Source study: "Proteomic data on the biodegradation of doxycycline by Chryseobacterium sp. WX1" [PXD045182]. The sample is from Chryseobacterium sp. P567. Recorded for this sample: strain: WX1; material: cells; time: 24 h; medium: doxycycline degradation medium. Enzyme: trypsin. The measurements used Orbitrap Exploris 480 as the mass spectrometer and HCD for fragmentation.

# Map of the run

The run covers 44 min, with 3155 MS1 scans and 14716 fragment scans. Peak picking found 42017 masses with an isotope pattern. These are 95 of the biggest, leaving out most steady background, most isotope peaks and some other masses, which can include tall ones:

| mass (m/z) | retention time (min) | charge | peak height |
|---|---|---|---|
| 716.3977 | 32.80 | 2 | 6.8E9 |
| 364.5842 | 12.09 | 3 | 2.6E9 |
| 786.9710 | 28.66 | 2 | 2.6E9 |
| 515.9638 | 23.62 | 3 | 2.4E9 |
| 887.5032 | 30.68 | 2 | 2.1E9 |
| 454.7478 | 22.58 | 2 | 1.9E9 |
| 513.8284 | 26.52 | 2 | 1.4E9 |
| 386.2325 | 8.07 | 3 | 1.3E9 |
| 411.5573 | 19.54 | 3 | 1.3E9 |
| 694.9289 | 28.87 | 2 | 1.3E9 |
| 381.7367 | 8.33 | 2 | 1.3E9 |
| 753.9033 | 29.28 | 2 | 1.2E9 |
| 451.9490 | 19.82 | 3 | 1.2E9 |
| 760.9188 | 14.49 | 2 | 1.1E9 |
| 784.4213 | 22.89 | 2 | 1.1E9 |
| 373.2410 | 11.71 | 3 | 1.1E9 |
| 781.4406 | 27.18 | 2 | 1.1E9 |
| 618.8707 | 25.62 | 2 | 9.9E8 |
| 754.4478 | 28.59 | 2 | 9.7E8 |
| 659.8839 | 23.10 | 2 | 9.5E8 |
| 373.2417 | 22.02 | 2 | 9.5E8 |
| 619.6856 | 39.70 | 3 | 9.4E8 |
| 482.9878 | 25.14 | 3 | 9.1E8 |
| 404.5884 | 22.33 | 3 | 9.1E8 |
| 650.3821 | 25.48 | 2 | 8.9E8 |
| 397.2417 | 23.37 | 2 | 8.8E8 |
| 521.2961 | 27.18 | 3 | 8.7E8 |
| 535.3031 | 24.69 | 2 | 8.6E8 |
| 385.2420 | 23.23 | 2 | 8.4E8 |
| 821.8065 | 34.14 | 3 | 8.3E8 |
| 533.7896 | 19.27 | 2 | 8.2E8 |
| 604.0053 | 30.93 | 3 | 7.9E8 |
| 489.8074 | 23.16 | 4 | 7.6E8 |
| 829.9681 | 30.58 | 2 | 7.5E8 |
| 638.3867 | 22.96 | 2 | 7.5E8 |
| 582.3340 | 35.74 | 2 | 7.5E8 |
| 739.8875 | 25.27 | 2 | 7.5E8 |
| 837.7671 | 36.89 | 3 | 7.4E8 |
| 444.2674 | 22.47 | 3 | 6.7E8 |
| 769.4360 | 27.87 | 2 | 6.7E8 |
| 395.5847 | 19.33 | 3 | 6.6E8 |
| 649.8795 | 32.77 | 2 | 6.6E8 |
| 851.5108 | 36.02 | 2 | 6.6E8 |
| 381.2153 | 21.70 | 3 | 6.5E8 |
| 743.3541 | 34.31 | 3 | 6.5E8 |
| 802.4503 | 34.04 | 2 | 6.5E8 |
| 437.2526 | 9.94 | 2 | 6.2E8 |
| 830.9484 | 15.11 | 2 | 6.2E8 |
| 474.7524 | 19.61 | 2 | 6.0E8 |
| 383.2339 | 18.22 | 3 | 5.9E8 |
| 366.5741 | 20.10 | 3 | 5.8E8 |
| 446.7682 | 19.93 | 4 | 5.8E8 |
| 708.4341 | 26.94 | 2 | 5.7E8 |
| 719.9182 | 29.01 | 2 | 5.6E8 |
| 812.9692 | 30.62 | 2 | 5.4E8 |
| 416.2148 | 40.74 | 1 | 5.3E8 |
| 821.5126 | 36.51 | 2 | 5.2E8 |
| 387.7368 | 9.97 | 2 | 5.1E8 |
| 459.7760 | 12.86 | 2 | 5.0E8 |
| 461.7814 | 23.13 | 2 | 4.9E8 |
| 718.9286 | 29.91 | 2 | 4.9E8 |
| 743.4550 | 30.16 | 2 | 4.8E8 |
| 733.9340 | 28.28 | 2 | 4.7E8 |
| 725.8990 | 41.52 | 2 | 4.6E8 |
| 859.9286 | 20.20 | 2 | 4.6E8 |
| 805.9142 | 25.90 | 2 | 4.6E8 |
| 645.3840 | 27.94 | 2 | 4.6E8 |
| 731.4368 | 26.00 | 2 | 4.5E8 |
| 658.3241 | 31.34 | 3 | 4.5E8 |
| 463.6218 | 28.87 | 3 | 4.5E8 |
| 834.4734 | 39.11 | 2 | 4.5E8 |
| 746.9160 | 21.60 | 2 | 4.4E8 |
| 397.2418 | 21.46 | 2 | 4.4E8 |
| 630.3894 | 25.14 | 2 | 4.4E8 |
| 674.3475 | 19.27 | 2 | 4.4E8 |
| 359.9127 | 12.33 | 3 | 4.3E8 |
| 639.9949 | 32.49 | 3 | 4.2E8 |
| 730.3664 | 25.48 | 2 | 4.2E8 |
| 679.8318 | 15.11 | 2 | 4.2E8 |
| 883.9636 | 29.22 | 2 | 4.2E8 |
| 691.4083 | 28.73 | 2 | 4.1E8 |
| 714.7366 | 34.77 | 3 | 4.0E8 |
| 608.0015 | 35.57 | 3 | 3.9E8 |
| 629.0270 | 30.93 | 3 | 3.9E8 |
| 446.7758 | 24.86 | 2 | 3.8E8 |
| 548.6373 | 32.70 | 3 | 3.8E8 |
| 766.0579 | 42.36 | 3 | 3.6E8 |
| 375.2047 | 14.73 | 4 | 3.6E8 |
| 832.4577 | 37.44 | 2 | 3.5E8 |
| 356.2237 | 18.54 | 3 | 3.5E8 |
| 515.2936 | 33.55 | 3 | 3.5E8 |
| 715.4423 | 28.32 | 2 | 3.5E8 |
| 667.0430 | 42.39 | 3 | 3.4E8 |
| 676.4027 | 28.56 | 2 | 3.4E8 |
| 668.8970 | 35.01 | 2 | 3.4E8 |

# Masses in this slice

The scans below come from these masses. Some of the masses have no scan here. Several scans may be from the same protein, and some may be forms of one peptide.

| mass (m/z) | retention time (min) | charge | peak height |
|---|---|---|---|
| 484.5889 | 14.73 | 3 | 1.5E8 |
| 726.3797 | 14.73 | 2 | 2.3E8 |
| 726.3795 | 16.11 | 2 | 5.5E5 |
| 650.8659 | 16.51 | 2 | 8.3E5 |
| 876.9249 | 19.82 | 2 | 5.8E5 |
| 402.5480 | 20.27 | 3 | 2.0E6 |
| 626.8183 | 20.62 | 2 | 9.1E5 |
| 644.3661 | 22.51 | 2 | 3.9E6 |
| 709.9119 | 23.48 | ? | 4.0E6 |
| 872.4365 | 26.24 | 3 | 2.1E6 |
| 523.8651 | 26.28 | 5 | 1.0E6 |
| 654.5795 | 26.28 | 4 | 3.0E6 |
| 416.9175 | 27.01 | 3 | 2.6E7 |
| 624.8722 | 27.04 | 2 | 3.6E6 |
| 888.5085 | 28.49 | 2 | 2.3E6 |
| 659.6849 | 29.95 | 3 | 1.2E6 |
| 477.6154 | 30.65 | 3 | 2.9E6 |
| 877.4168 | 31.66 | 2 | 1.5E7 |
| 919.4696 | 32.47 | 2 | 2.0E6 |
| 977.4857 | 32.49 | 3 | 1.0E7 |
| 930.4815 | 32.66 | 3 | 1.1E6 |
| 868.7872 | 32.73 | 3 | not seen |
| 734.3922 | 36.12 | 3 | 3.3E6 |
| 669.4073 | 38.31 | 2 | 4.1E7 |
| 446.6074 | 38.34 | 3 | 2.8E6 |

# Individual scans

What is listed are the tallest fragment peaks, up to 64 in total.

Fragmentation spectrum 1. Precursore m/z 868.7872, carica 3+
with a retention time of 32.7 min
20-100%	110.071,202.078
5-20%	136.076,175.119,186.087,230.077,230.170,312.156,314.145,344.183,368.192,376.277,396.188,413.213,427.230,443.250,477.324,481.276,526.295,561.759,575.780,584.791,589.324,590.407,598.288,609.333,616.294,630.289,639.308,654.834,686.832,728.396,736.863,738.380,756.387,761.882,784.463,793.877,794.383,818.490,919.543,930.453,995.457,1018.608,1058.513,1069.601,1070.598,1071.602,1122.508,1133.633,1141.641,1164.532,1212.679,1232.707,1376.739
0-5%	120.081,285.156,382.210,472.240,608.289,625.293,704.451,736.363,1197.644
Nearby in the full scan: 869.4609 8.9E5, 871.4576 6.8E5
Matched peaks:
| m/z | ion |
|---|---|
| 376.277 | y1 |
| 477.324 | y2 |
| 590.407 | y3 |
| 704.451 | y4 |
| 818.490 | y5 |
| 919.543 | y6 |
| 1018.608 | y7 |
| 1133.633 | y8 |
| 1232.707 | y9 |
| 589.324 | b3 |
| 736.363 | b4 |
| 1122.508 | b8 |
| 630.289 | b9²⁺ |
| 686.832 | b10²⁺ |
| 793.877 | b12²⁺ |
| 930.453 | b7-CH4SO |
| 1058.513 | b8-CH4SO |
| 110.071 | Imm-H |
| 230.170 | tag ion |
| 794.383 | b12²⁺ M+1 |
Interpretation: (+229.16)-DMLM(+15.99)GSNQHLVDVTNNLTK(+229.16)
Reliability: good, 95%
Lower-ranked matches: (+229.16)-DM(+15.99)LMGSNQHLVDVTNNLTK(+229.16) - speculative, 5%
Too few site-determining ions to place the modification firmly.
Source protein: Copper-binding protein MbnP-like domain-containing protein (EU348_12590, A0A411DNM6, Chryseobacterium indologenes)

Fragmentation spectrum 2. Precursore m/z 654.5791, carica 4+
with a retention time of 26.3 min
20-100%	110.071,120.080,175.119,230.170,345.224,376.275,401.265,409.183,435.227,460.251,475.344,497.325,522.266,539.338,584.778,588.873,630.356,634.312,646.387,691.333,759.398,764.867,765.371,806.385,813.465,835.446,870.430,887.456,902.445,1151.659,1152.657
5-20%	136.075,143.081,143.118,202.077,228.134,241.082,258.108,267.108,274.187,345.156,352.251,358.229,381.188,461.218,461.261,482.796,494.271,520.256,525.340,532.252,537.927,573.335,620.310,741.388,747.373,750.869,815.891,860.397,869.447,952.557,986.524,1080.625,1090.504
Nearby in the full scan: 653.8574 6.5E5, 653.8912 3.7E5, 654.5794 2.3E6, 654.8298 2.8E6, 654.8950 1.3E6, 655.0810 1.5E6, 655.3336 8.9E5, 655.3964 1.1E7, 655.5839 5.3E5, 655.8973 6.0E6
Matched peaks:
| m/z | ion |
|---|---|
| 175.119 | y1 |
| 274.187 | y2 |
| 345.224 | y3 |
| 460.251 | y4 |
| 573.335 | y5 |
| 630.356 | y6 |
| 759.398 | y7 |
| 887.456 | y8 |
| 986.524 | y9 |
| 143.081 | b2 |
| 409.183 | b4 |
| 522.266 | b5 |
| 902.445 | b9 |
| 520.256 | b10²⁺ |
| 584.778 | b11²⁺ |
| 634.312 | b12²⁺ |
| 691.333 | b13²⁺ |
| 764.867 | b14²⁺ |
| 741.388 | y7-H2O |
| 869.447 | y8-H2O |
| 870.430 | y8-NH3 |
| 435.227 | y8-H2O²⁺ |
| 747.373 | b8-H2O |
| 806.385 | b15-H2O²⁺ |
| 381.188 | a4 |
| 494.271 | a5 |
| 228.134 | int(VQ) |
| 258.108 | int(QE) |
| 267.108 | int(EH) |
| 110.071 | Imm-H |
| 120.080 | Imm-F |
| 765.371 | b14²⁺ M+1 |
Interpretation: AAEHIGSVHHEVNFTVQEGLDAVR
Reliability: firm, 99%
Source protein: asparagine synthase (glutamine-hydrolyzing) (EU348_15350, A0A411DQ89, Chryseobacterium indologenes)

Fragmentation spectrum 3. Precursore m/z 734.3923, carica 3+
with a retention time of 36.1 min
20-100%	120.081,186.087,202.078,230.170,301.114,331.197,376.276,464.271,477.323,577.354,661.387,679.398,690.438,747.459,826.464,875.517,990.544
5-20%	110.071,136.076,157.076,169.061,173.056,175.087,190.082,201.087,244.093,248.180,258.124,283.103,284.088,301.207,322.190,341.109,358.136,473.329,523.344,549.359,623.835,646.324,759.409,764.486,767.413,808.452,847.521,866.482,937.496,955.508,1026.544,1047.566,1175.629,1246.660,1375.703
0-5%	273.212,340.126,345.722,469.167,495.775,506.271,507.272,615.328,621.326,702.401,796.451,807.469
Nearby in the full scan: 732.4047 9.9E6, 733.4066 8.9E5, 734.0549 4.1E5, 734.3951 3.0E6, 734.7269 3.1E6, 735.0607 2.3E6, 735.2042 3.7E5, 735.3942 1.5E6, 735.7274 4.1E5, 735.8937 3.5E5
Matched peaks:
| m/z | ion |
|---|---|
| 376.276 | y1 |
| 477.323 | y2 |
| 679.398 | y3 |
| 826.464 | y4 |
| 955.508 | y5 |
| 1026.544 | y6 |
| 301.207 | b1 |
| 464.271 | b2 |
| 577.354 | b3 |
| 690.438 | b4 |
| 747.459 | b5 |
| 875.517 | b6 |
| 990.544 | b7 |
| 1047.566 | b8 |
| 1175.629 | b9 |
| 1246.660 | b10 |
| 1375.703 | b11 |
| 661.387 | y3-H2O |
| 331.197 | y3-H2O²⁺ |
| 808.452 | y4-H2O |
| 937.496 | y5-H2O |
| 273.212 | a1 |
| 549.359 | a3 |
| 847.521 | a6 |
| 173.056 | int(DG) |
| 186.087 | int(GQ) |
| 201.087 | int(AE) |
| 244.093 | int(QD) |
| 301.114 | int(GQD) |
| 358.136 | int(GQDG) |
| 120.081 | Imm-F |
| 136.076 | Imm-Y |
| 230.170 | tag ion |
Interpretation: (+229.16)-AYLLGQDGQAEFW(+15.99)TK(+229.16)
Reliability: good, 90%
Source protein: Copper-binding protein MbnP-like domain-containing protein (EU348_12590, A0A411DNM6, Chryseobacterium indologenes)

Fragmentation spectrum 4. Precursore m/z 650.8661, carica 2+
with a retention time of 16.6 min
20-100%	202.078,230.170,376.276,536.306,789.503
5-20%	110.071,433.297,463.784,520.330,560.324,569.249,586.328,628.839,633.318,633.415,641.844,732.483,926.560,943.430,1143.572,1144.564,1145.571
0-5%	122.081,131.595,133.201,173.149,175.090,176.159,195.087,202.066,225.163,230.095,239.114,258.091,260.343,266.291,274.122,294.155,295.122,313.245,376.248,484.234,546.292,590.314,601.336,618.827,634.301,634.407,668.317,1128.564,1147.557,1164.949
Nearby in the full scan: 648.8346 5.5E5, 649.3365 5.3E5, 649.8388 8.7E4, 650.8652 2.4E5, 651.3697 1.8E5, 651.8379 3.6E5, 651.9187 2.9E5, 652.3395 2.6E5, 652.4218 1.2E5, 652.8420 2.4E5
Matched peaks:
| m/z | ion |
|---|---|
| 376.276 | y1 |
| 433.297 | y2 |
| 520.330 | y3 |
| 633.415 | y4 |
| 732.483 | y5 |
| 789.503 | y6 |
| 926.560 | y7 |
| 463.784 | y7²⁺ |
| 274.122 | b3 |
| 569.249 | b6 |
| 668.317 | b7 |
| 175.090 | a2 |
| 294.155 | int(HGV) |
| 110.071 | Imm-H |
| 230.170 | tag ion |
Interpretation: AMATHGVLSGK(+229.16)
Reliability: firm, 99%
Source protein: ribose-phosphate diphosphokinase (EU348_18170, A0A411DRL4, Chryseobacterium indologenes)

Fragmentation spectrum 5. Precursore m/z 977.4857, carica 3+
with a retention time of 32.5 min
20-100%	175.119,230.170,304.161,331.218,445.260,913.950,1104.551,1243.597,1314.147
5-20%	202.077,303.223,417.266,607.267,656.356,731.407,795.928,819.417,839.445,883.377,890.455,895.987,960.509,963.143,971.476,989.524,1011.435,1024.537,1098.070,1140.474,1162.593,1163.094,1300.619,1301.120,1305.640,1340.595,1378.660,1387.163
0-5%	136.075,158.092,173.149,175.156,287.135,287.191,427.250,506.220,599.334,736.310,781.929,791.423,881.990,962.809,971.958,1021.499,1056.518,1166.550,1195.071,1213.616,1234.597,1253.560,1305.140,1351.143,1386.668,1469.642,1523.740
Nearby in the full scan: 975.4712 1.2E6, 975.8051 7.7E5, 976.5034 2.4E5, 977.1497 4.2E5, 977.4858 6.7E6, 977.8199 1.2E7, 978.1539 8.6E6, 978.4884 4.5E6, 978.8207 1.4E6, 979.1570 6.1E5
Matched peaks:
| m/z | ion |
|---|---|
| 175.119 | y1 |
| 304.161 | y2 |
| 506.220 | y4 |
| 607.267 | y5 |
| 736.310 | y6 |
| 883.377 | y7 |
| 1011.435 | y8 |
| 1140.474 | y9 |
| 1253.560 | y10 |
| 1340.595 | y11 |
| 1469.642 | y12 |
| 913.950 | y13²⁺ |
| 1056.518 | y16²⁺ |
| 1166.550 | y18²⁺ |
| 1195.071 | y19²⁺ |
| 1243.597 | y20²⁺ |
| 1300.619 | y21²⁺ |
| 331.218 | b1 |
| 445.260 | b2 |
| 599.334 | b4 |
| 656.356 | b5 |
| 819.417 | b6 |
| 890.455 | b7 |
| 989.524 | b8 |
| 1104.551 | b9 |
| 731.407 | b10²⁺ |
| 795.928 | b11²⁺ |
| 839.445 | b12²⁺ |
| 895.987 | b13²⁺ |
| 960.509 | b14²⁺ |
| 1024.537 | b15²⁺ |
| 1098.070 | b16²⁺ |
| 1162.593 | b17²⁺ |
| 1314.147 | b20²⁺ |
| 1378.660 | b21²⁺ |
| 158.092 | y1-NH3 |
| 287.135 | y2-NH3 |
| 1234.597 | y20-H2O²⁺ |
| 427.250 | b2-H2O |
| 1305.140 | b20-H2O²⁺ |
| 1305.640 | b20-NH3²⁺ |
| 303.223 | a1 |
| 417.266 | a2 |
| 791.423 | a6 |
| 136.075 | Imm-Y |
| 230.170 | tag ion |
| 1163.094 | b17²⁺ M+1 |
| 1301.120 | y21²⁺ M+1 |
Interpretation: (+229.16)-TNPGGYAVDK(+229.16)ESLEQFETSDER
Reliability: firm, 99%
Source protein: Tyrosine lyase ThiH (SAMN05421785_10712, A0A1N7PLT7, Chryseobacterium gambrini)

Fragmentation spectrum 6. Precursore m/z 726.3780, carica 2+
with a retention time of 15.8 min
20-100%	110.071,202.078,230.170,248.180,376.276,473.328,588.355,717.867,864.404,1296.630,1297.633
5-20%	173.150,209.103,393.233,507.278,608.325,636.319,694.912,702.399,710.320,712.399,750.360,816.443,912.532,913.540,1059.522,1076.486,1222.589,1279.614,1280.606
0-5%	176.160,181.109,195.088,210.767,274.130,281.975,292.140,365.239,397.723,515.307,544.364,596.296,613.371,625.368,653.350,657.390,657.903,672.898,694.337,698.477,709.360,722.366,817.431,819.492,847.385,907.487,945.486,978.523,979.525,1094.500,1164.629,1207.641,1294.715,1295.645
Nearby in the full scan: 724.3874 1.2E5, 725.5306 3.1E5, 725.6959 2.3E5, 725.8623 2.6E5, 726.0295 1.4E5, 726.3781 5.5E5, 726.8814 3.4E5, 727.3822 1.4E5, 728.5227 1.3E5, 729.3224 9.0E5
Matched peaks:
| m/z | ion |
|---|---|
| 376.276 | y1 |
| 588.355 | y3 |
| 702.399 | y4 |
| 816.443 | y5 |
| 945.486 | y6 |
| 1059.522 | y7 |
| 393.233 | b1 |
| 507.278 | b2 |
| 636.319 | b3 |
| 750.360 | b4 |
| 864.404 | b5 |
| 1076.486 | b7 |
| 847.385 | b5-NH3 |
| 365.239 | a1 |
| 608.325 | a3 |
| 722.366 | a4 |
| 717.867 | prec-NH3²⁺ |
| 230.170 | tag ion |
Interpretation: (+229.16)-YNENNPDK(+229.16)
Reliability: firm, 99%
Source protein: Copper-binding protein MbnP-like domain-containing protein (EU348_12590, A0A411DNM6, Chryseobacterium indologenes)

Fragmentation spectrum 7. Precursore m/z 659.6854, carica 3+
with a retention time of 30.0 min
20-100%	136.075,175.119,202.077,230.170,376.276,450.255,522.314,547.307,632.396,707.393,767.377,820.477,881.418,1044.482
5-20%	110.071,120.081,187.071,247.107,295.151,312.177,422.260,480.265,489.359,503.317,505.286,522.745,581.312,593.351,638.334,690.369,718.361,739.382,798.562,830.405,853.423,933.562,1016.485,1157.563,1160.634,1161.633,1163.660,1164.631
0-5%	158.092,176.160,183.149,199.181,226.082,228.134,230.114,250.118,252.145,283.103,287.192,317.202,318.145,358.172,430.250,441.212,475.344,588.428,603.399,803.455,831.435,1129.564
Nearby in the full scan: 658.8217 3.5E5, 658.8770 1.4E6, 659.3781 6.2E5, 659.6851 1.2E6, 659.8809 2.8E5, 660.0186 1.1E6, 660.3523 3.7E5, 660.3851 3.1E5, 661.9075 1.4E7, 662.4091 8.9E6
Matched peaks:
| m/z | ion |
|---|---|
| 175.119 | y1 |
| 312.177 | y2 |
| 522.314 | y4 |
| 593.351 | y5 |
| 707.393 | y6 |
| 820.477 | y7 |
| 933.562 | y8 |
| 317.202 | b1 |
| 480.265 | b2 |
| 581.312 | b3 |
| 638.334 | b4 |
| 767.377 | b5 |
| 881.418 | b6 |
| 1044.482 | b7 |
| 1157.563 | b8 |
| 158.092 | y1-NH3 |
| 295.151 | y2-NH3 |
| 505.286 | y4-NH3 |
| 690.369 | y6-NH3 |
| 803.455 | y7-NH3 |
| 739.382 | a5 |
| 853.423 | a6 |
| 1016.485 | a7 |
| 1129.564 | a8 |
| 187.071 | int(GE) |
| 228.134 | int(IN) |
| 110.071 | Imm-H |
| 136.075 | Imm-Y |
| 230.170 | tag ion |
Interpretation: (+229.16)-SYTGENYLINAPIHR
Reliability: firm, 99%
Source protein: FAD-binding oxidoreductase (EU348_15020, A0A411DPW9, Chryseobacterium indologenes)

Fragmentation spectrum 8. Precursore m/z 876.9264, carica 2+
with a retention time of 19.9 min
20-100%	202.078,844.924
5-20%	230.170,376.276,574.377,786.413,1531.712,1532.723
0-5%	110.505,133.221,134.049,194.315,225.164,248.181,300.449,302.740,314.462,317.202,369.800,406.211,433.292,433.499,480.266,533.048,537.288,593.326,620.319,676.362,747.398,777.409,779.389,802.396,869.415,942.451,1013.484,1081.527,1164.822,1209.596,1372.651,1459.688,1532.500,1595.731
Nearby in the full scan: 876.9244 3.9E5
Matched peaks:
| m/z | ion |
|---|---|
| 376.276 | y1 |
| 433.292 | y2 |
| 593.326 | y3 |
| 317.202 | b1 |
| 480.266 | b2 |
| 537.288 | b3 |
| 779.389 | b6 |
| 942.451 | b7 |
| 1013.484 | b8 |
| 676.362 | y4-CH4SO |
| 747.398 | y5-CH4SO |
| 1081.527 | y8-CH4SO |
| 1209.596 | y10-CH4SO |
| 1372.651 | y11-CH4SO |
| 844.924 | prec-CH4SO²⁺ |
| 230.170 | tag ion |
Interpretation: (+229.16)-SYGAGNYAM(+15.99)C(+57.02)GK(+229.16)
Reliability: good, 90%
Source protein: Acyl-CoA carboxylase subunit beta (EU348_13850, A0A411DPF5, Chryseobacterium indologenes)

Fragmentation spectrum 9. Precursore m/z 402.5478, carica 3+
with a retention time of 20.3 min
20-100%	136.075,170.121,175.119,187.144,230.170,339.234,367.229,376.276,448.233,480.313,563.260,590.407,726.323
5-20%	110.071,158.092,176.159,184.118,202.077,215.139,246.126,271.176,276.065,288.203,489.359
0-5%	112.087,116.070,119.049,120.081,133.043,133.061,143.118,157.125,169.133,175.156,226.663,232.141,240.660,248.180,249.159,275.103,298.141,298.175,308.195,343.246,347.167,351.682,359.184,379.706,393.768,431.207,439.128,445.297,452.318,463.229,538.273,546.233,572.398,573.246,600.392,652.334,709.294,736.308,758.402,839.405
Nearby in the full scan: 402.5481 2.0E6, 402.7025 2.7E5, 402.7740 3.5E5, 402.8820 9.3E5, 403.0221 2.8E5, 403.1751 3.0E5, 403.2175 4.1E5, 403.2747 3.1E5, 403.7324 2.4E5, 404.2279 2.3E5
Matched peaks:
| m/z | ion |
|---|---|
| 175.119 | y1 |
| 288.203 | y2 |
| 448.233 | y3 |
| 563.260 | y4 |
| 726.323 | y5 |
| 839.405 | y6 |
| 367.229 | b1 |
| 184.118 | b1²⁺ |
| 480.313 | b2 |
| 240.660 | b2²⁺ |
| 758.402 | b4 |
| 379.706 | b4²⁺ |
| 158.092 | y1-NH3 |
| 271.176 | y2-NH3 |
| 431.207 | y3-NH3 |
| 546.233 | y4-NH3 |
| 709.294 | y5-NH3 |
| 339.234 | a1 |
| 452.318 | a2 |
| 276.065 | int(DC(+57.02)) |
| 439.128 | int(YDC(+57.02)) |
| 110.071 | Imm-H |
| 112.087 | Imm-R-NH3 |
| 133.043 | Imm-C(cam) |
| 136.075 | Imm-Y |
| 230.170 | tag ion |
Interpretation: (+229.16)-HLYDC(+57.02)LR
Reliability: firm, 99%
Source protein: asparagine synthase (glutamine-hydrolyzing) (EU348_15350, A0A411DQ89, Chryseobacterium indologenes)

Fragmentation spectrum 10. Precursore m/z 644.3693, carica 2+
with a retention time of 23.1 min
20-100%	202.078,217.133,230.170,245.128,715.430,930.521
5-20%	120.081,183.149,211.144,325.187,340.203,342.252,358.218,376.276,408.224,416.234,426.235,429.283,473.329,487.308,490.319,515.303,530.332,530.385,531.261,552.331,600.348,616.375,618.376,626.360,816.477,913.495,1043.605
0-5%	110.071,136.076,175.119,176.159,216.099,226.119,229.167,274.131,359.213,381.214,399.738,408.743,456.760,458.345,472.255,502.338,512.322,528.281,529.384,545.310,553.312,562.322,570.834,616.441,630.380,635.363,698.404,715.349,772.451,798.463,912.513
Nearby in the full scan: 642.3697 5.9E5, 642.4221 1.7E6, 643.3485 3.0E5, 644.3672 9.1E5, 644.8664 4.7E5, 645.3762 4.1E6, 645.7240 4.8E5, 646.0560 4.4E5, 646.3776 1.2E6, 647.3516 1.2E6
Matched peaks:
| m/z | ion |
|---|---|
| 376.276 | y1 |
| 490.319 | y2 |
| 618.376 | y3 |
| 715.430 | y4 |
| 816.477 | y5 |
| 408.743 | y5²⁺ |
| 930.521 | y6 |
| 1043.605 | y7 |
| 570.834 | y8²⁺ |
| 245.128 | b2 |
| 472.255 | b4 |
| 698.404 | y4-NH3 |
| 798.463 | y5-H2O |
| 399.738 | y5-H2O²⁺ |
| 912.513 | y6-H2O |
| 913.495 | y6-NH3 |
| 456.760 | y6-H2O²⁺ |
| 562.322 | y8-NH3²⁺ |
| 340.203 | b3-H2O |
| 217.133 | a2 |
| 635.363 | prec-H2O²⁺ |
| 183.149 | int(PL-CO) |
| 211.144 | int(PL) |
| 216.099 | int(NT) |
| 226.119 | int(PQ) |
| 325.187 | int(PLN) |
| 426.235 | int(PLNT) |
| 120.081 | Imm-F |
| 230.170 | tag ion |
Interpretation: FPLNTPQNK(+229.16)
Reliability: firm, 99%
Source protein: asparagine synthase (glutamine-hydrolyzing) (EU348_15350, A0A411DQ89, Chryseobacterium indologenes)

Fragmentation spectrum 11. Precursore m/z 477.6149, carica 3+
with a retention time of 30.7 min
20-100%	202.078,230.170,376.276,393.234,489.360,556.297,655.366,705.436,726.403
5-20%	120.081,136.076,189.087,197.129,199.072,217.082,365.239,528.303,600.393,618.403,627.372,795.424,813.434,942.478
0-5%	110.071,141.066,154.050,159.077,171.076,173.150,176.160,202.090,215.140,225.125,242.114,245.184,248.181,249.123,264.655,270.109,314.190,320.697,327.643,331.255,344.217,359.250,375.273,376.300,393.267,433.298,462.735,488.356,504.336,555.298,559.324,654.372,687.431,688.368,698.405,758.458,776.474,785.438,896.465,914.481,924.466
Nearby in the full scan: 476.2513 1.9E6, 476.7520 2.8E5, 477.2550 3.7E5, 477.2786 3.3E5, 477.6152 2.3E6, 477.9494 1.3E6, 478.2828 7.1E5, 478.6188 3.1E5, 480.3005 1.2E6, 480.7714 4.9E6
Matched peaks:
| m/z | ion |
|---|---|
| 376.276 | y1 |
| 489.360 | y2 |
| 245.184 | y2²⁺ |
| 618.403 | y3 |
| 705.436 | y4 |
| 776.474 | y5 |
| 393.234 | b1 |
| 556.297 | b2 |
| 655.366 | b3 |
| 726.403 | b4 |
| 813.434 | b5 |
| 942.478 | b6 |
| 359.250 | y1-NH3 |
| 600.393 | y3-H2O |
| 687.431 | y4-H2O |
| 344.217 | y4-H2O²⁺ |
| 758.458 | y5-H2O |
| 795.424 | b5-H2O |
| 924.466 | b6-H2O |
| 365.239 | a1 |
| 528.303 | a2 |
| 627.372 | a3 |
| 698.405 | a4 |
| 785.438 | a5 |
| 914.481 | a6 |
| 141.066 | int(AS-H2O) |
| 159.077 | int(AS) |
| 189.087 | int(SE-CO) |
| 199.072 | int(SE-H2O) |
| 217.082 | int(SE) |
| 136.076 | Imm-Y |
| 230.170 | tag ion |
Interpretation: (+229.16)-YYVASELK(+229.16)
Reliability: firm, 99%
Source protein: asparagine synthase (glutamine-hydrolyzing) (EU348_15350, A0A411DQ89, Chryseobacterium indologenes)

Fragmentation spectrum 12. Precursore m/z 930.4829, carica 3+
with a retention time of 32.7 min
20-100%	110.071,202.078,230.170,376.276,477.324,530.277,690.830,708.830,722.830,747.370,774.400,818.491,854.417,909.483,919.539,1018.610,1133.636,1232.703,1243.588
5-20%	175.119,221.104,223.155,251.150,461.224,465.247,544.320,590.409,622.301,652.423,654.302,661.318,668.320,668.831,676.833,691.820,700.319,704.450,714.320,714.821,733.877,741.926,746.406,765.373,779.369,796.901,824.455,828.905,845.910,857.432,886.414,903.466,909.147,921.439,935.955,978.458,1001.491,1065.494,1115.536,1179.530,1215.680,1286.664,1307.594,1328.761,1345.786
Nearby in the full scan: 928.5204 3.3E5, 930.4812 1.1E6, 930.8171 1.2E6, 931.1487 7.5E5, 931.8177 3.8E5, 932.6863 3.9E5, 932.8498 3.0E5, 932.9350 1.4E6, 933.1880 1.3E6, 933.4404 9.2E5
Against scan 1, the neutral mass is about 185.09 Da heavier. Shared peaks include scan 1's y2, y3, y4, y5, y6, y7, y8 and y9. Shifted by that mass, divided by the ion's charge: scan 1's b4 to 921.439 (b6 here), b8 to 1307.594 (b10 here), b9²⁺ to 722.830 (b11²⁺ here), b10²⁺ to 779.369 (b12²⁺ here), b12²⁺ to 886.414 (b14²⁺ here).
Matched peaks:
| m/z | ion |
|---|---|
| 376.276 | y1 |
| 477.324 | y2 |
| 590.409 | y3 |
| 704.450 | y4 |
| 818.491 | y5 |
| 919.539 | y6 |
| 1018.610 | y7 |
| 1133.636 | y8 |
| 1232.703 | y9 |
| 1345.786 | y10 |
| 741.926 | y11²⁺ |
| 921.439 | b6 |
| 978.458 | b7 |
| 1065.494 | b8 |
| 1179.530 | b9 |
| 1307.594 | b10 |
| 722.830 | b11²⁺ |
| 779.369 | b12²⁺ |
| 828.905 | b13²⁺ |
| 886.414 | b14²⁺ |
| 935.955 | b15²⁺ |
| 1215.680 | y9-NH3 |
| 1328.761 | y10-NH3 |
| 714.320 | b11-NH3²⁺ |
| 223.155 | int(HL-CO) |
| 251.150 | int(HL) |
| 465.247 | int(HLVD) |
| 110.071 | Imm-H |
| 230.170 | tag ion |
| 714.821 | b11-NH3²⁺ M+1 |
Interpretation: (+229.16)-SNDMLMGSNQHLVDVTNNLTK(+229.16)
Reliability: firm, 99%
Source protein: Copper-binding protein MbnP-like domain-containing protein (EU348_12590, A0A411DNM6, Chryseobacterium indologenes)

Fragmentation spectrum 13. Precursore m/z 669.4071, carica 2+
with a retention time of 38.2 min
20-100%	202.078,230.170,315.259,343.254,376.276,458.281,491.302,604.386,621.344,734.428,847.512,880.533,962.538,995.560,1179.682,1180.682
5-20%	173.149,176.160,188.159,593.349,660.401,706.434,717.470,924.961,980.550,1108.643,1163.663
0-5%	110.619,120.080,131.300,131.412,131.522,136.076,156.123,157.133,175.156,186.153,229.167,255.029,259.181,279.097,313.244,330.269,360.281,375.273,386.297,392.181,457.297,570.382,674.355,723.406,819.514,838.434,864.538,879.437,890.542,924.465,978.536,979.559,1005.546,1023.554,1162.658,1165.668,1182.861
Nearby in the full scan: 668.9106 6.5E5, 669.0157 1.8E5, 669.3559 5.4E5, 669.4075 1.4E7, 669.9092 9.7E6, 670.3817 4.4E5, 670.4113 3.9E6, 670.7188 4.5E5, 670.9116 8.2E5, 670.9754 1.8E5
Matched peaks:
| m/z | ion |
|---|---|
| 376.276 | y1 |
| 491.302 | y2 |
| 604.386 | y3 |
| 717.470 | y4 |
| 880.533 | y5 |
| 995.560 | y6 |
| 343.254 | b1 |
| 458.281 | b2 |
| 621.344 | b3 |
| 734.428 | b4 |
| 847.512 | b5 |
| 962.538 | b6 |
| 978.536 | y6-NH3 |
| 315.259 | a1 |
| 593.349 | a3 |
| 706.434 | a4 |
| 819.514 | a5 |
| 660.401 | prec-H2O²⁺ |
| 279.097 | int(DY) |
| 392.181 | int(DYL) |
| 136.076 | Imm-Y |
| 230.170 | tag ion |
Interpretation: (+229.16)-IDYLLDK(+229.16)
Reliability: good, 90%
Source protein: Acyl-CoA carboxylase subunit beta (EU348_13850, A0A411DPF5, Chryseobacterium indologenes)

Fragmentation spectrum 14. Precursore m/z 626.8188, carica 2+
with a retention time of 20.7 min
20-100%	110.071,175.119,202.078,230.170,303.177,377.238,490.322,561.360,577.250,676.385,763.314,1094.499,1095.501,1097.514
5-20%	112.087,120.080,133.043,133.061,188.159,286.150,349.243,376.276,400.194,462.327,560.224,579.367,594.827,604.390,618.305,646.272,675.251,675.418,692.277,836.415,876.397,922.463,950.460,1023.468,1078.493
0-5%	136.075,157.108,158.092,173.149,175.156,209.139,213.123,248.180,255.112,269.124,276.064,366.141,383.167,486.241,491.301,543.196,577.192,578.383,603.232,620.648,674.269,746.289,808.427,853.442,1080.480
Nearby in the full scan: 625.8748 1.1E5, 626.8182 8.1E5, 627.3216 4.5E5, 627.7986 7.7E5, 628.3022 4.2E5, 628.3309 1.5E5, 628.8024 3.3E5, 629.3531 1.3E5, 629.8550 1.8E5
Matched peaks:
| m/z | ion |
|---|---|
| 175.119 | y1 |
| 303.177 | y2 |
| 577.250 | y4 |
| 692.277 | y5 |
| 763.314 | y6 |
| 876.397 | y7 |
| 377.238 | b1 |
| 490.322 | b2 |
| 561.360 | b3 |
| 676.385 | b4 |
| 836.415 | b5 |
| 950.460 | b6 |
| 157.108 | y1-H2O |
| 158.092 | y1-NH3 |
| 286.150 | y2-NH3 |
| 400.194 | y3-NH3 |
| 560.224 | y4-NH3 |
| 675.251 | y5-NH3 |
| 746.289 | y6-NH3 |
| 349.243 | a1 |
| 462.327 | a2 |
| 808.427 | a5 |
| 922.463 | a6 |
| 618.305 | prec-NH3²⁺ |
| 276.064 | int(N(+0.98)C(+57.02)) |
| 112.087 | Imm-R-NH3 |
| 120.080 | Imm-F |
| 133.043 | Imm-C(cam) |
| 230.170 | tag ion |
Interpretation: (+229.16)-FIAN(+0.98)C(+57.02)NQR
Reliability: firm, 99%
Source protein: Acyl-CoA carboxylase subunit beta (EU348_13850, A0A411DPF5, Chryseobacterium indologenes)

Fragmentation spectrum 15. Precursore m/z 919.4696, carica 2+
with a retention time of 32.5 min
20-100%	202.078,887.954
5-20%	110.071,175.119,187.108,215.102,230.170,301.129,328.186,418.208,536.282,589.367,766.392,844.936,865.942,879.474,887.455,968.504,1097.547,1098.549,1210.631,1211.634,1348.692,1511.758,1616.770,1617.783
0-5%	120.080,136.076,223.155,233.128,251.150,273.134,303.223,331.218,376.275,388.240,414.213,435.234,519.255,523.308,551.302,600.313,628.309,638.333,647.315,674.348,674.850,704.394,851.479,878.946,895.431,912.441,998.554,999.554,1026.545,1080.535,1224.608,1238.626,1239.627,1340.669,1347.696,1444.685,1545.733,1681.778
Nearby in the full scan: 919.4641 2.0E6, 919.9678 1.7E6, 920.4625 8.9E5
Matched peaks:
| m/z | ion |
|---|---|
| 175.119 | y1 |
| 589.367 | y5 |
| 704.394 | y6 |
| 968.504 | y8 |
| 1097.547 | y9 |
| 1210.631 | y10 |
| 1347.696 | y11 |
| 674.348 | y11²⁺ |
| 215.102 | b2 |
| 328.186 | b3 |
| 628.309 | b5 |
| 187.108 | a2 |
| 600.313 | a5 |
| 414.213 | int(IYH) |
| 110.071 | Imm-H |
| 136.076 | Imm-Y |
| 1098.549 | y9 M+1 |
| 1211.634 | y10 M+1 |
| 1348.692 | y11 M+1 |
Interpretation: DVIYHLETYDVTTIR
Reliability: firm, 99%
Source protein: asparagine synthase (glutamine-hydrolyzing) (EU348_15350, A0A411DQ89, Chryseobacterium indologenes)

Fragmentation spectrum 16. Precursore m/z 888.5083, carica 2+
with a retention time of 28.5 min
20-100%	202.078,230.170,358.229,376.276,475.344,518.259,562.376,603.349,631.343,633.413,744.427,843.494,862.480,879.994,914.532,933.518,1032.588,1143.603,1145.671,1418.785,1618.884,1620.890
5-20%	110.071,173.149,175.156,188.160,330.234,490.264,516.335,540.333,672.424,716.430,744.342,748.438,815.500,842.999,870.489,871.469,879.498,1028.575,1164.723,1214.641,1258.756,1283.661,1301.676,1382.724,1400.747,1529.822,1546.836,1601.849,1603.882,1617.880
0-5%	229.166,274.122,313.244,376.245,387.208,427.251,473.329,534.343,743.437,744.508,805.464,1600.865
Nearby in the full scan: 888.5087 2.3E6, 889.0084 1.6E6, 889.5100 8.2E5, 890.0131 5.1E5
Matched peaks:
| m/z | ion |
|---|---|
| 376.276 | y1 |
| 475.344 | y2 |
| 562.376 | y3 |
| 633.413 | y4 |
| 748.438 | y5 |
| 862.480 | y6 |
| 933.518 | y7 |
| 1032.588 | y8 |
| 1145.671 | y9 |
| 1258.756 | y10 |
| 1418.785 | y11 |
| 358.229 | b1 |
| 518.259 | b2 |
| 631.343 | b3 |
| 744.427 | b4 |
| 843.494 | b5 |
| 914.532 | b6 |
| 1028.575 | b7 |
| 1143.603 | b8 |
| 1214.641 | b9 |
| 1301.676 | b10 |
| 1400.747 | b11 |
| 1283.661 | b10-H2O |
| 1382.724 | b11-H2O |
| 330.234 | a1 |
| 490.264 | a2 |
| 603.349 | a3 |
| 716.430 | a4 |
| 815.500 | a5 |
| 879.498 | prec-H2O²⁺ |
| 879.994 | prec-NH3²⁺ |
| 274.122 | int(C(+57.02)I) |
| 387.208 | int(C(+57.02)II) |
| 230.170 | tag ion |
Interpretation: (+229.16)-QC(+57.02)IIVANDASVK(+229.16)
Reliability: firm, 99%
Source protein: Acyl-CoA carboxylase subunit beta (EU348_13850, A0A411DPF5, Chryseobacterium indologenes)

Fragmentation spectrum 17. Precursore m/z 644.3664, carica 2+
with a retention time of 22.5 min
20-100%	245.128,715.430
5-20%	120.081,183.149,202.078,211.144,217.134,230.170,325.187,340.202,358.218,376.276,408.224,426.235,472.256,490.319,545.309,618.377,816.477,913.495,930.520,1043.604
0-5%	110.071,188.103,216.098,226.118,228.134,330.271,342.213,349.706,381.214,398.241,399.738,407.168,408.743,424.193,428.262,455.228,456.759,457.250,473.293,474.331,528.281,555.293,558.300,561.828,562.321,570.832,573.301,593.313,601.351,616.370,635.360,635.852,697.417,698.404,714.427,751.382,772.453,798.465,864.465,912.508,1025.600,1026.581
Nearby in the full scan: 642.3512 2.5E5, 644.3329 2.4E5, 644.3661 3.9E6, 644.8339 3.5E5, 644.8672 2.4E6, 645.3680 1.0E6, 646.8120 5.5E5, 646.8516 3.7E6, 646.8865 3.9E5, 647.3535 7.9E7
The same precursor as scan 10. Shared peaks include scan 10's y2, y3, y4, y5, y5²⁺, y6, y7 and y8²⁺.
Matched peaks:
| m/z | ion |
|---|---|
| 376.276 | y1 |
| 490.319 | y2 |
| 618.377 | y3 |
| 715.430 | y4 |
| 816.477 | y5 |
| 408.743 | y5²⁺ |
| 930.520 | y6 |
| 1043.604 | y7 |
| 570.832 | y8²⁺ |
| 245.128 | b2 |
| 472.256 | b4 |
| 573.301 | b5 |
| 473.293 | y2-NH3 |
| 601.351 | y3-NH3 |
| 697.417 | y4-H2O |
| 698.404 | y4-NH3 |
| 349.706 | y4-NH3²⁺ |
| 798.465 | y5-H2O |
| 399.738 | y5-H2O²⁺ |
| 912.508 | y6-H2O |
| 913.495 | y6-NH3 |
| 456.759 | y6-H2O²⁺ |
| 457.250 | y6-NH3²⁺ |
| 1025.600 | y7-H2O |
| 1026.581 | y7-NH3 |
| 561.828 | y8-H2O²⁺ |
| 562.321 | y8-NH3²⁺ |
| 340.202 | b3-H2O |
| 455.228 | b4-NH3 |
| 555.293 | b5-H2O |
| 217.134 | a2 |
| 545.309 | a5 |
| 635.360 | prec-H2O²⁺ |
| 635.852 | prec-NH3²⁺ |
| 183.149 | int(PL-CO) |
| 188.103 | int(NT-CO) |
| 211.144 | int(PL) |
| 216.098 | int(NT) |
| 226.118 | int(PQ) |
| 228.134 | int(LN) |
| 325.187 | int(PLN) |
| 426.235 | int(PLNT) |
| 120.081 | Imm-F |
| 230.170 | tag ion |
Interpretation: FPLNTPQNK(+229.16)
Reliability: firm, 99%
Source protein: asparagine synthase (glutamine-hydrolyzing) (EU348_15350, A0A411DQ89, Chryseobacterium indologenes)

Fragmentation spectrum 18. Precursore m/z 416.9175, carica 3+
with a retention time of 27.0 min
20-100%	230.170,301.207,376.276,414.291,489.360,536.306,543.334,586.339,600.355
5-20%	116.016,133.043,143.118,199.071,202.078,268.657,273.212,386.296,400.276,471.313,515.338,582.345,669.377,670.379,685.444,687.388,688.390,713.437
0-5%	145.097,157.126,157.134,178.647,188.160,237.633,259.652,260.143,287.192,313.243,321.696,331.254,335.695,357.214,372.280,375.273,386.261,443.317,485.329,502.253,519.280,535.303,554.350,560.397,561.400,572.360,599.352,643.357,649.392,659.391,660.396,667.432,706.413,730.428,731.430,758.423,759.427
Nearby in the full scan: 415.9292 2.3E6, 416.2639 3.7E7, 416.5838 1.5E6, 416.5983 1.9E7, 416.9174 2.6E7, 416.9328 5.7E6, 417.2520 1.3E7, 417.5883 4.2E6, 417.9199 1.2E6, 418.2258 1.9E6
Matched peaks:
| m/z | ion |
|---|---|
| 376.276 | y1 |
| 536.306 | y2 |
| 268.657 | y2²⁺ |
| 649.392 | y3 |
| 706.413 | y4 |
| 301.207 | b1 |
| 414.291 | b2 |
| 543.334 | b3 |
| 600.355 | b4 |
| 713.437 | b5 |
| 519.280 | y2-NH3 |
| 260.143 | y2-NH3²⁺ |
| 582.345 | b4-H2O |
| 273.212 | a1 |
| 386.296 | a2 |
| 515.338 | a3 |
| 572.360 | a4 |
| 685.444 | a5 |
| 133.043 | Imm-C(cam) |
| 230.170 | tag ion |
Interpretation: (+229.16)-ALEGIC(+57.02)K(+229.16)
Reliability: good, 90%
Source protein: a variant or close relative of asparagine synthase (glutamine-hydrolyzing) (EU348_15350, A0A411DQ89, Chryseobacterium indologenes)

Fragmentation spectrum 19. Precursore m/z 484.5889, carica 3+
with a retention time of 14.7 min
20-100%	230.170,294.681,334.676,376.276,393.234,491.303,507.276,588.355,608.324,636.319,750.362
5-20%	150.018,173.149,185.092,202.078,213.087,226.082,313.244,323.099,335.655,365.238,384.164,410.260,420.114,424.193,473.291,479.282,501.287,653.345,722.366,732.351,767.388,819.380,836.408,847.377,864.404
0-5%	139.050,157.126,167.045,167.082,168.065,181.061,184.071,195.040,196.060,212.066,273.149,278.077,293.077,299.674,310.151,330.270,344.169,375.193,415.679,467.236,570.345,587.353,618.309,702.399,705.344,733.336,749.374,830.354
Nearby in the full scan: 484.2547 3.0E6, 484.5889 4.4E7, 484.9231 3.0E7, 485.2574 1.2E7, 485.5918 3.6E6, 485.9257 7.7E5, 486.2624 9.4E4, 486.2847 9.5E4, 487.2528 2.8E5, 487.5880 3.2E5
The same neutral mass as scan 6, at another charge. Shared peaks include scan 6's b1, b2, b3, b4, b5, y1, y3 and y4.
Matched peaks:
| m/z | ion |
|---|---|
| 376.276 | y1 |
| 491.303 | y2 |
| 588.355 | y3 |
| 294.681 | y3²⁺ |
| 702.399 | y4 |
| 393.234 | b1 |
| 507.276 | b2 |
| 636.319 | b3 |
| 750.362 | b4 |
| 864.404 | b5 |
| 473.291 | y2-H2O |
| 570.345 | y3-H2O |
| 618.309 | b3-H2O |
| 732.351 | b4-H2O |
| 733.336 | b4-NH3 |
| 847.377 | b5-NH3 |
| 365.238 | a1 |
| 479.282 | a2 |
| 608.324 | a3 |
| 722.366 | a4 |
| 836.408 | a5 |
| 185.092 | int(PD-CO) |
| 213.087 | int(PD) |
| 230.170 | tag ion |
Interpretation: (+229.16)-YNENNPDK(+229.16)
Reliability: firm, 99%
Source protein: Copper-binding protein MbnP-like domain-containing protein (EU348_12590, A0A411DNM6, Chryseobacterium indologenes)

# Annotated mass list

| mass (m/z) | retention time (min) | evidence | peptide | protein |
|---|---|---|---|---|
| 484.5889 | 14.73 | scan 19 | (+229.16)-YNENNPDK(+229.16) | Copper-binding protein MbnP-like domain-containing protein (A0A411DNM6) |
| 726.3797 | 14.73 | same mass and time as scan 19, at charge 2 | (+229.16)-YNENNPDK(+229.16) | Copper-binding protein MbnP-like domain-containing protein (A0A411DNM6) |
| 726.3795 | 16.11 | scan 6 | (+229.16)-YNENNPDK(+229.16) | Copper-binding protein MbnP-like domain-containing protein (A0A411DNM6) |
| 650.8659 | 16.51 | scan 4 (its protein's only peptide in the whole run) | AMATHGVLSGK(+229.16) | ribose-phosphate diphosphokinase (A0A411DRL4) (rests on one peptide) |
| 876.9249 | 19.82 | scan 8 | (+229.16)-SYGAGNYAM(+15.99)C(+57.02)GK(+229.16) | Acyl-CoA carboxylase subunit beta (A0A411DPF5) |
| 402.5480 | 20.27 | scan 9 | (+229.16)-HLYDC(+57.02)LR | asparagine synthase (glutamine-hydrolyzing) (A0A411DQ89) |
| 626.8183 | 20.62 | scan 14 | (+229.16)-FIAN(+0.98)C(+57.02)NQR | Acyl-CoA carboxylase subunit beta (A0A411DPF5) |
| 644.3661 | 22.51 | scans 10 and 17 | FPLNTPQNK(+229.16) | asparagine synthase (glutamine-hydrolyzing) (A0A411DQ89) |
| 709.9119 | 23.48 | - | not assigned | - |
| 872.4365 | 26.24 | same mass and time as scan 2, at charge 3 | AAEHIGSVHHEVNFTVQEGLDAVR | asparagine synthase (glutamine-hydrolyzing) (A0A411DQ89) |
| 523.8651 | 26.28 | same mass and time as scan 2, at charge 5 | AAEHIGSVHHEVNFTVQEGLDAVR | asparagine synthase (glutamine-hydrolyzing) (A0A411DQ89) |
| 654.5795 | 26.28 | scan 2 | AAEHIGSVHHEVNFTVQEGLDAVR | asparagine synthase (glutamine-hydrolyzing) (A0A411DQ89) |
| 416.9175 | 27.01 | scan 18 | (+229.16)-ALEGIC(+57.02)K(+229.16) | a variant or close relative of asparagine synthase (glutamine-hydrolyzing) (A0A411DQ89) |
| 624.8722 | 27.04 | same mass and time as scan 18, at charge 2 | (+229.16)-ALEGIC(+57.02)K(+229.16) | a variant or close relative of asparagine synthase (glutamine-hydrolyzing) (A0A411DQ89) |
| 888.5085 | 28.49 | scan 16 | (+229.16)-QC(+57.02)IIVANDASVK(+229.16) | Acyl-CoA carboxylase subunit beta (A0A411DPF5) |
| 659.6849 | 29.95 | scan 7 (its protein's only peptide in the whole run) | (+229.16)-SYTGENYLINAPIHR | FAD-binding oxidoreductase (A0A411DPW9) (rests on one peptide) |
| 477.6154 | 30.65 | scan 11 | (+229.16)-YYVASELK(+229.16) | asparagine synthase (glutamine-hydrolyzing) (A0A411DQ89) |
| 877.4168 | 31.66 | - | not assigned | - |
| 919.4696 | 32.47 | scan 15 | DVIYHLETYDVTTIR | asparagine synthase (glutamine-hydrolyzing) (A0A411DQ89) |
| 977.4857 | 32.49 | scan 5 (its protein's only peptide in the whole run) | (+229.16)-TNPGGYAVDK(+229.16)ESLEQFETSDER | Tyrosine lyase ThiH (A0A1N7PLT7) (rests on one peptide) |
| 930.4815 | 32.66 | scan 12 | (+229.16)-SNDMLMGSNQHLVDVTNNLTK(+229.16) | Copper-binding protein MbnP-like domain-containing protein (A0A411DNM6) |
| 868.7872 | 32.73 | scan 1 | (+229.16)-DMLM(+15.99)GSNQHLVDVTNNLTK(+229.16) (site uncertain) | Copper-binding protein MbnP-like domain-containing protein (A0A411DNM6) |
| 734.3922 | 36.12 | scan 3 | (+229.16)-AYLLGQDGQAEFW(+15.99)TK(+229.16) | Copper-binding protein MbnP-like domain-containing protein (A0A411DNM6) |
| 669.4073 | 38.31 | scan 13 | (+229.16)-IDYLLDK(+229.16) | Acyl-CoA carboxylase subunit beta (A0A411DPF5) |
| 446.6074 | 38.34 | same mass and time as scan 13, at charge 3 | (+229.16)-IDYLLDK(+229.16) | Acyl-CoA carboxylase subunit beta (A0A411DPF5) |

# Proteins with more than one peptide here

- Scans 1, 3, 6, 12 and 19: 4 peptides of Copper-binding protein MbnP-like domain-containing protein (EU348_12590, A0A411DNM6, Chryseobacterium indologenes). These scans cover residues 92-99, 139-153 and 246-266 of its 276 residues.
- Scans 2, 9, 10, 11, 15, 17 and 18: 6 peptides of asparagine synthase (glutamine-hydrolyzing) (EU348_15350, A0A411DQ89, Chryseobacterium indologenes) or of its close relatives.
- Scans 8, 13, 14 and 16: 4 peptides of Acyl-CoA carboxylase subunit beta (EU348_13850, A0A411DPF5, Chryseobacterium indologenes). These scans cover residues 50-56, 94-105, 365-372 and 422-433 of its 542 residues.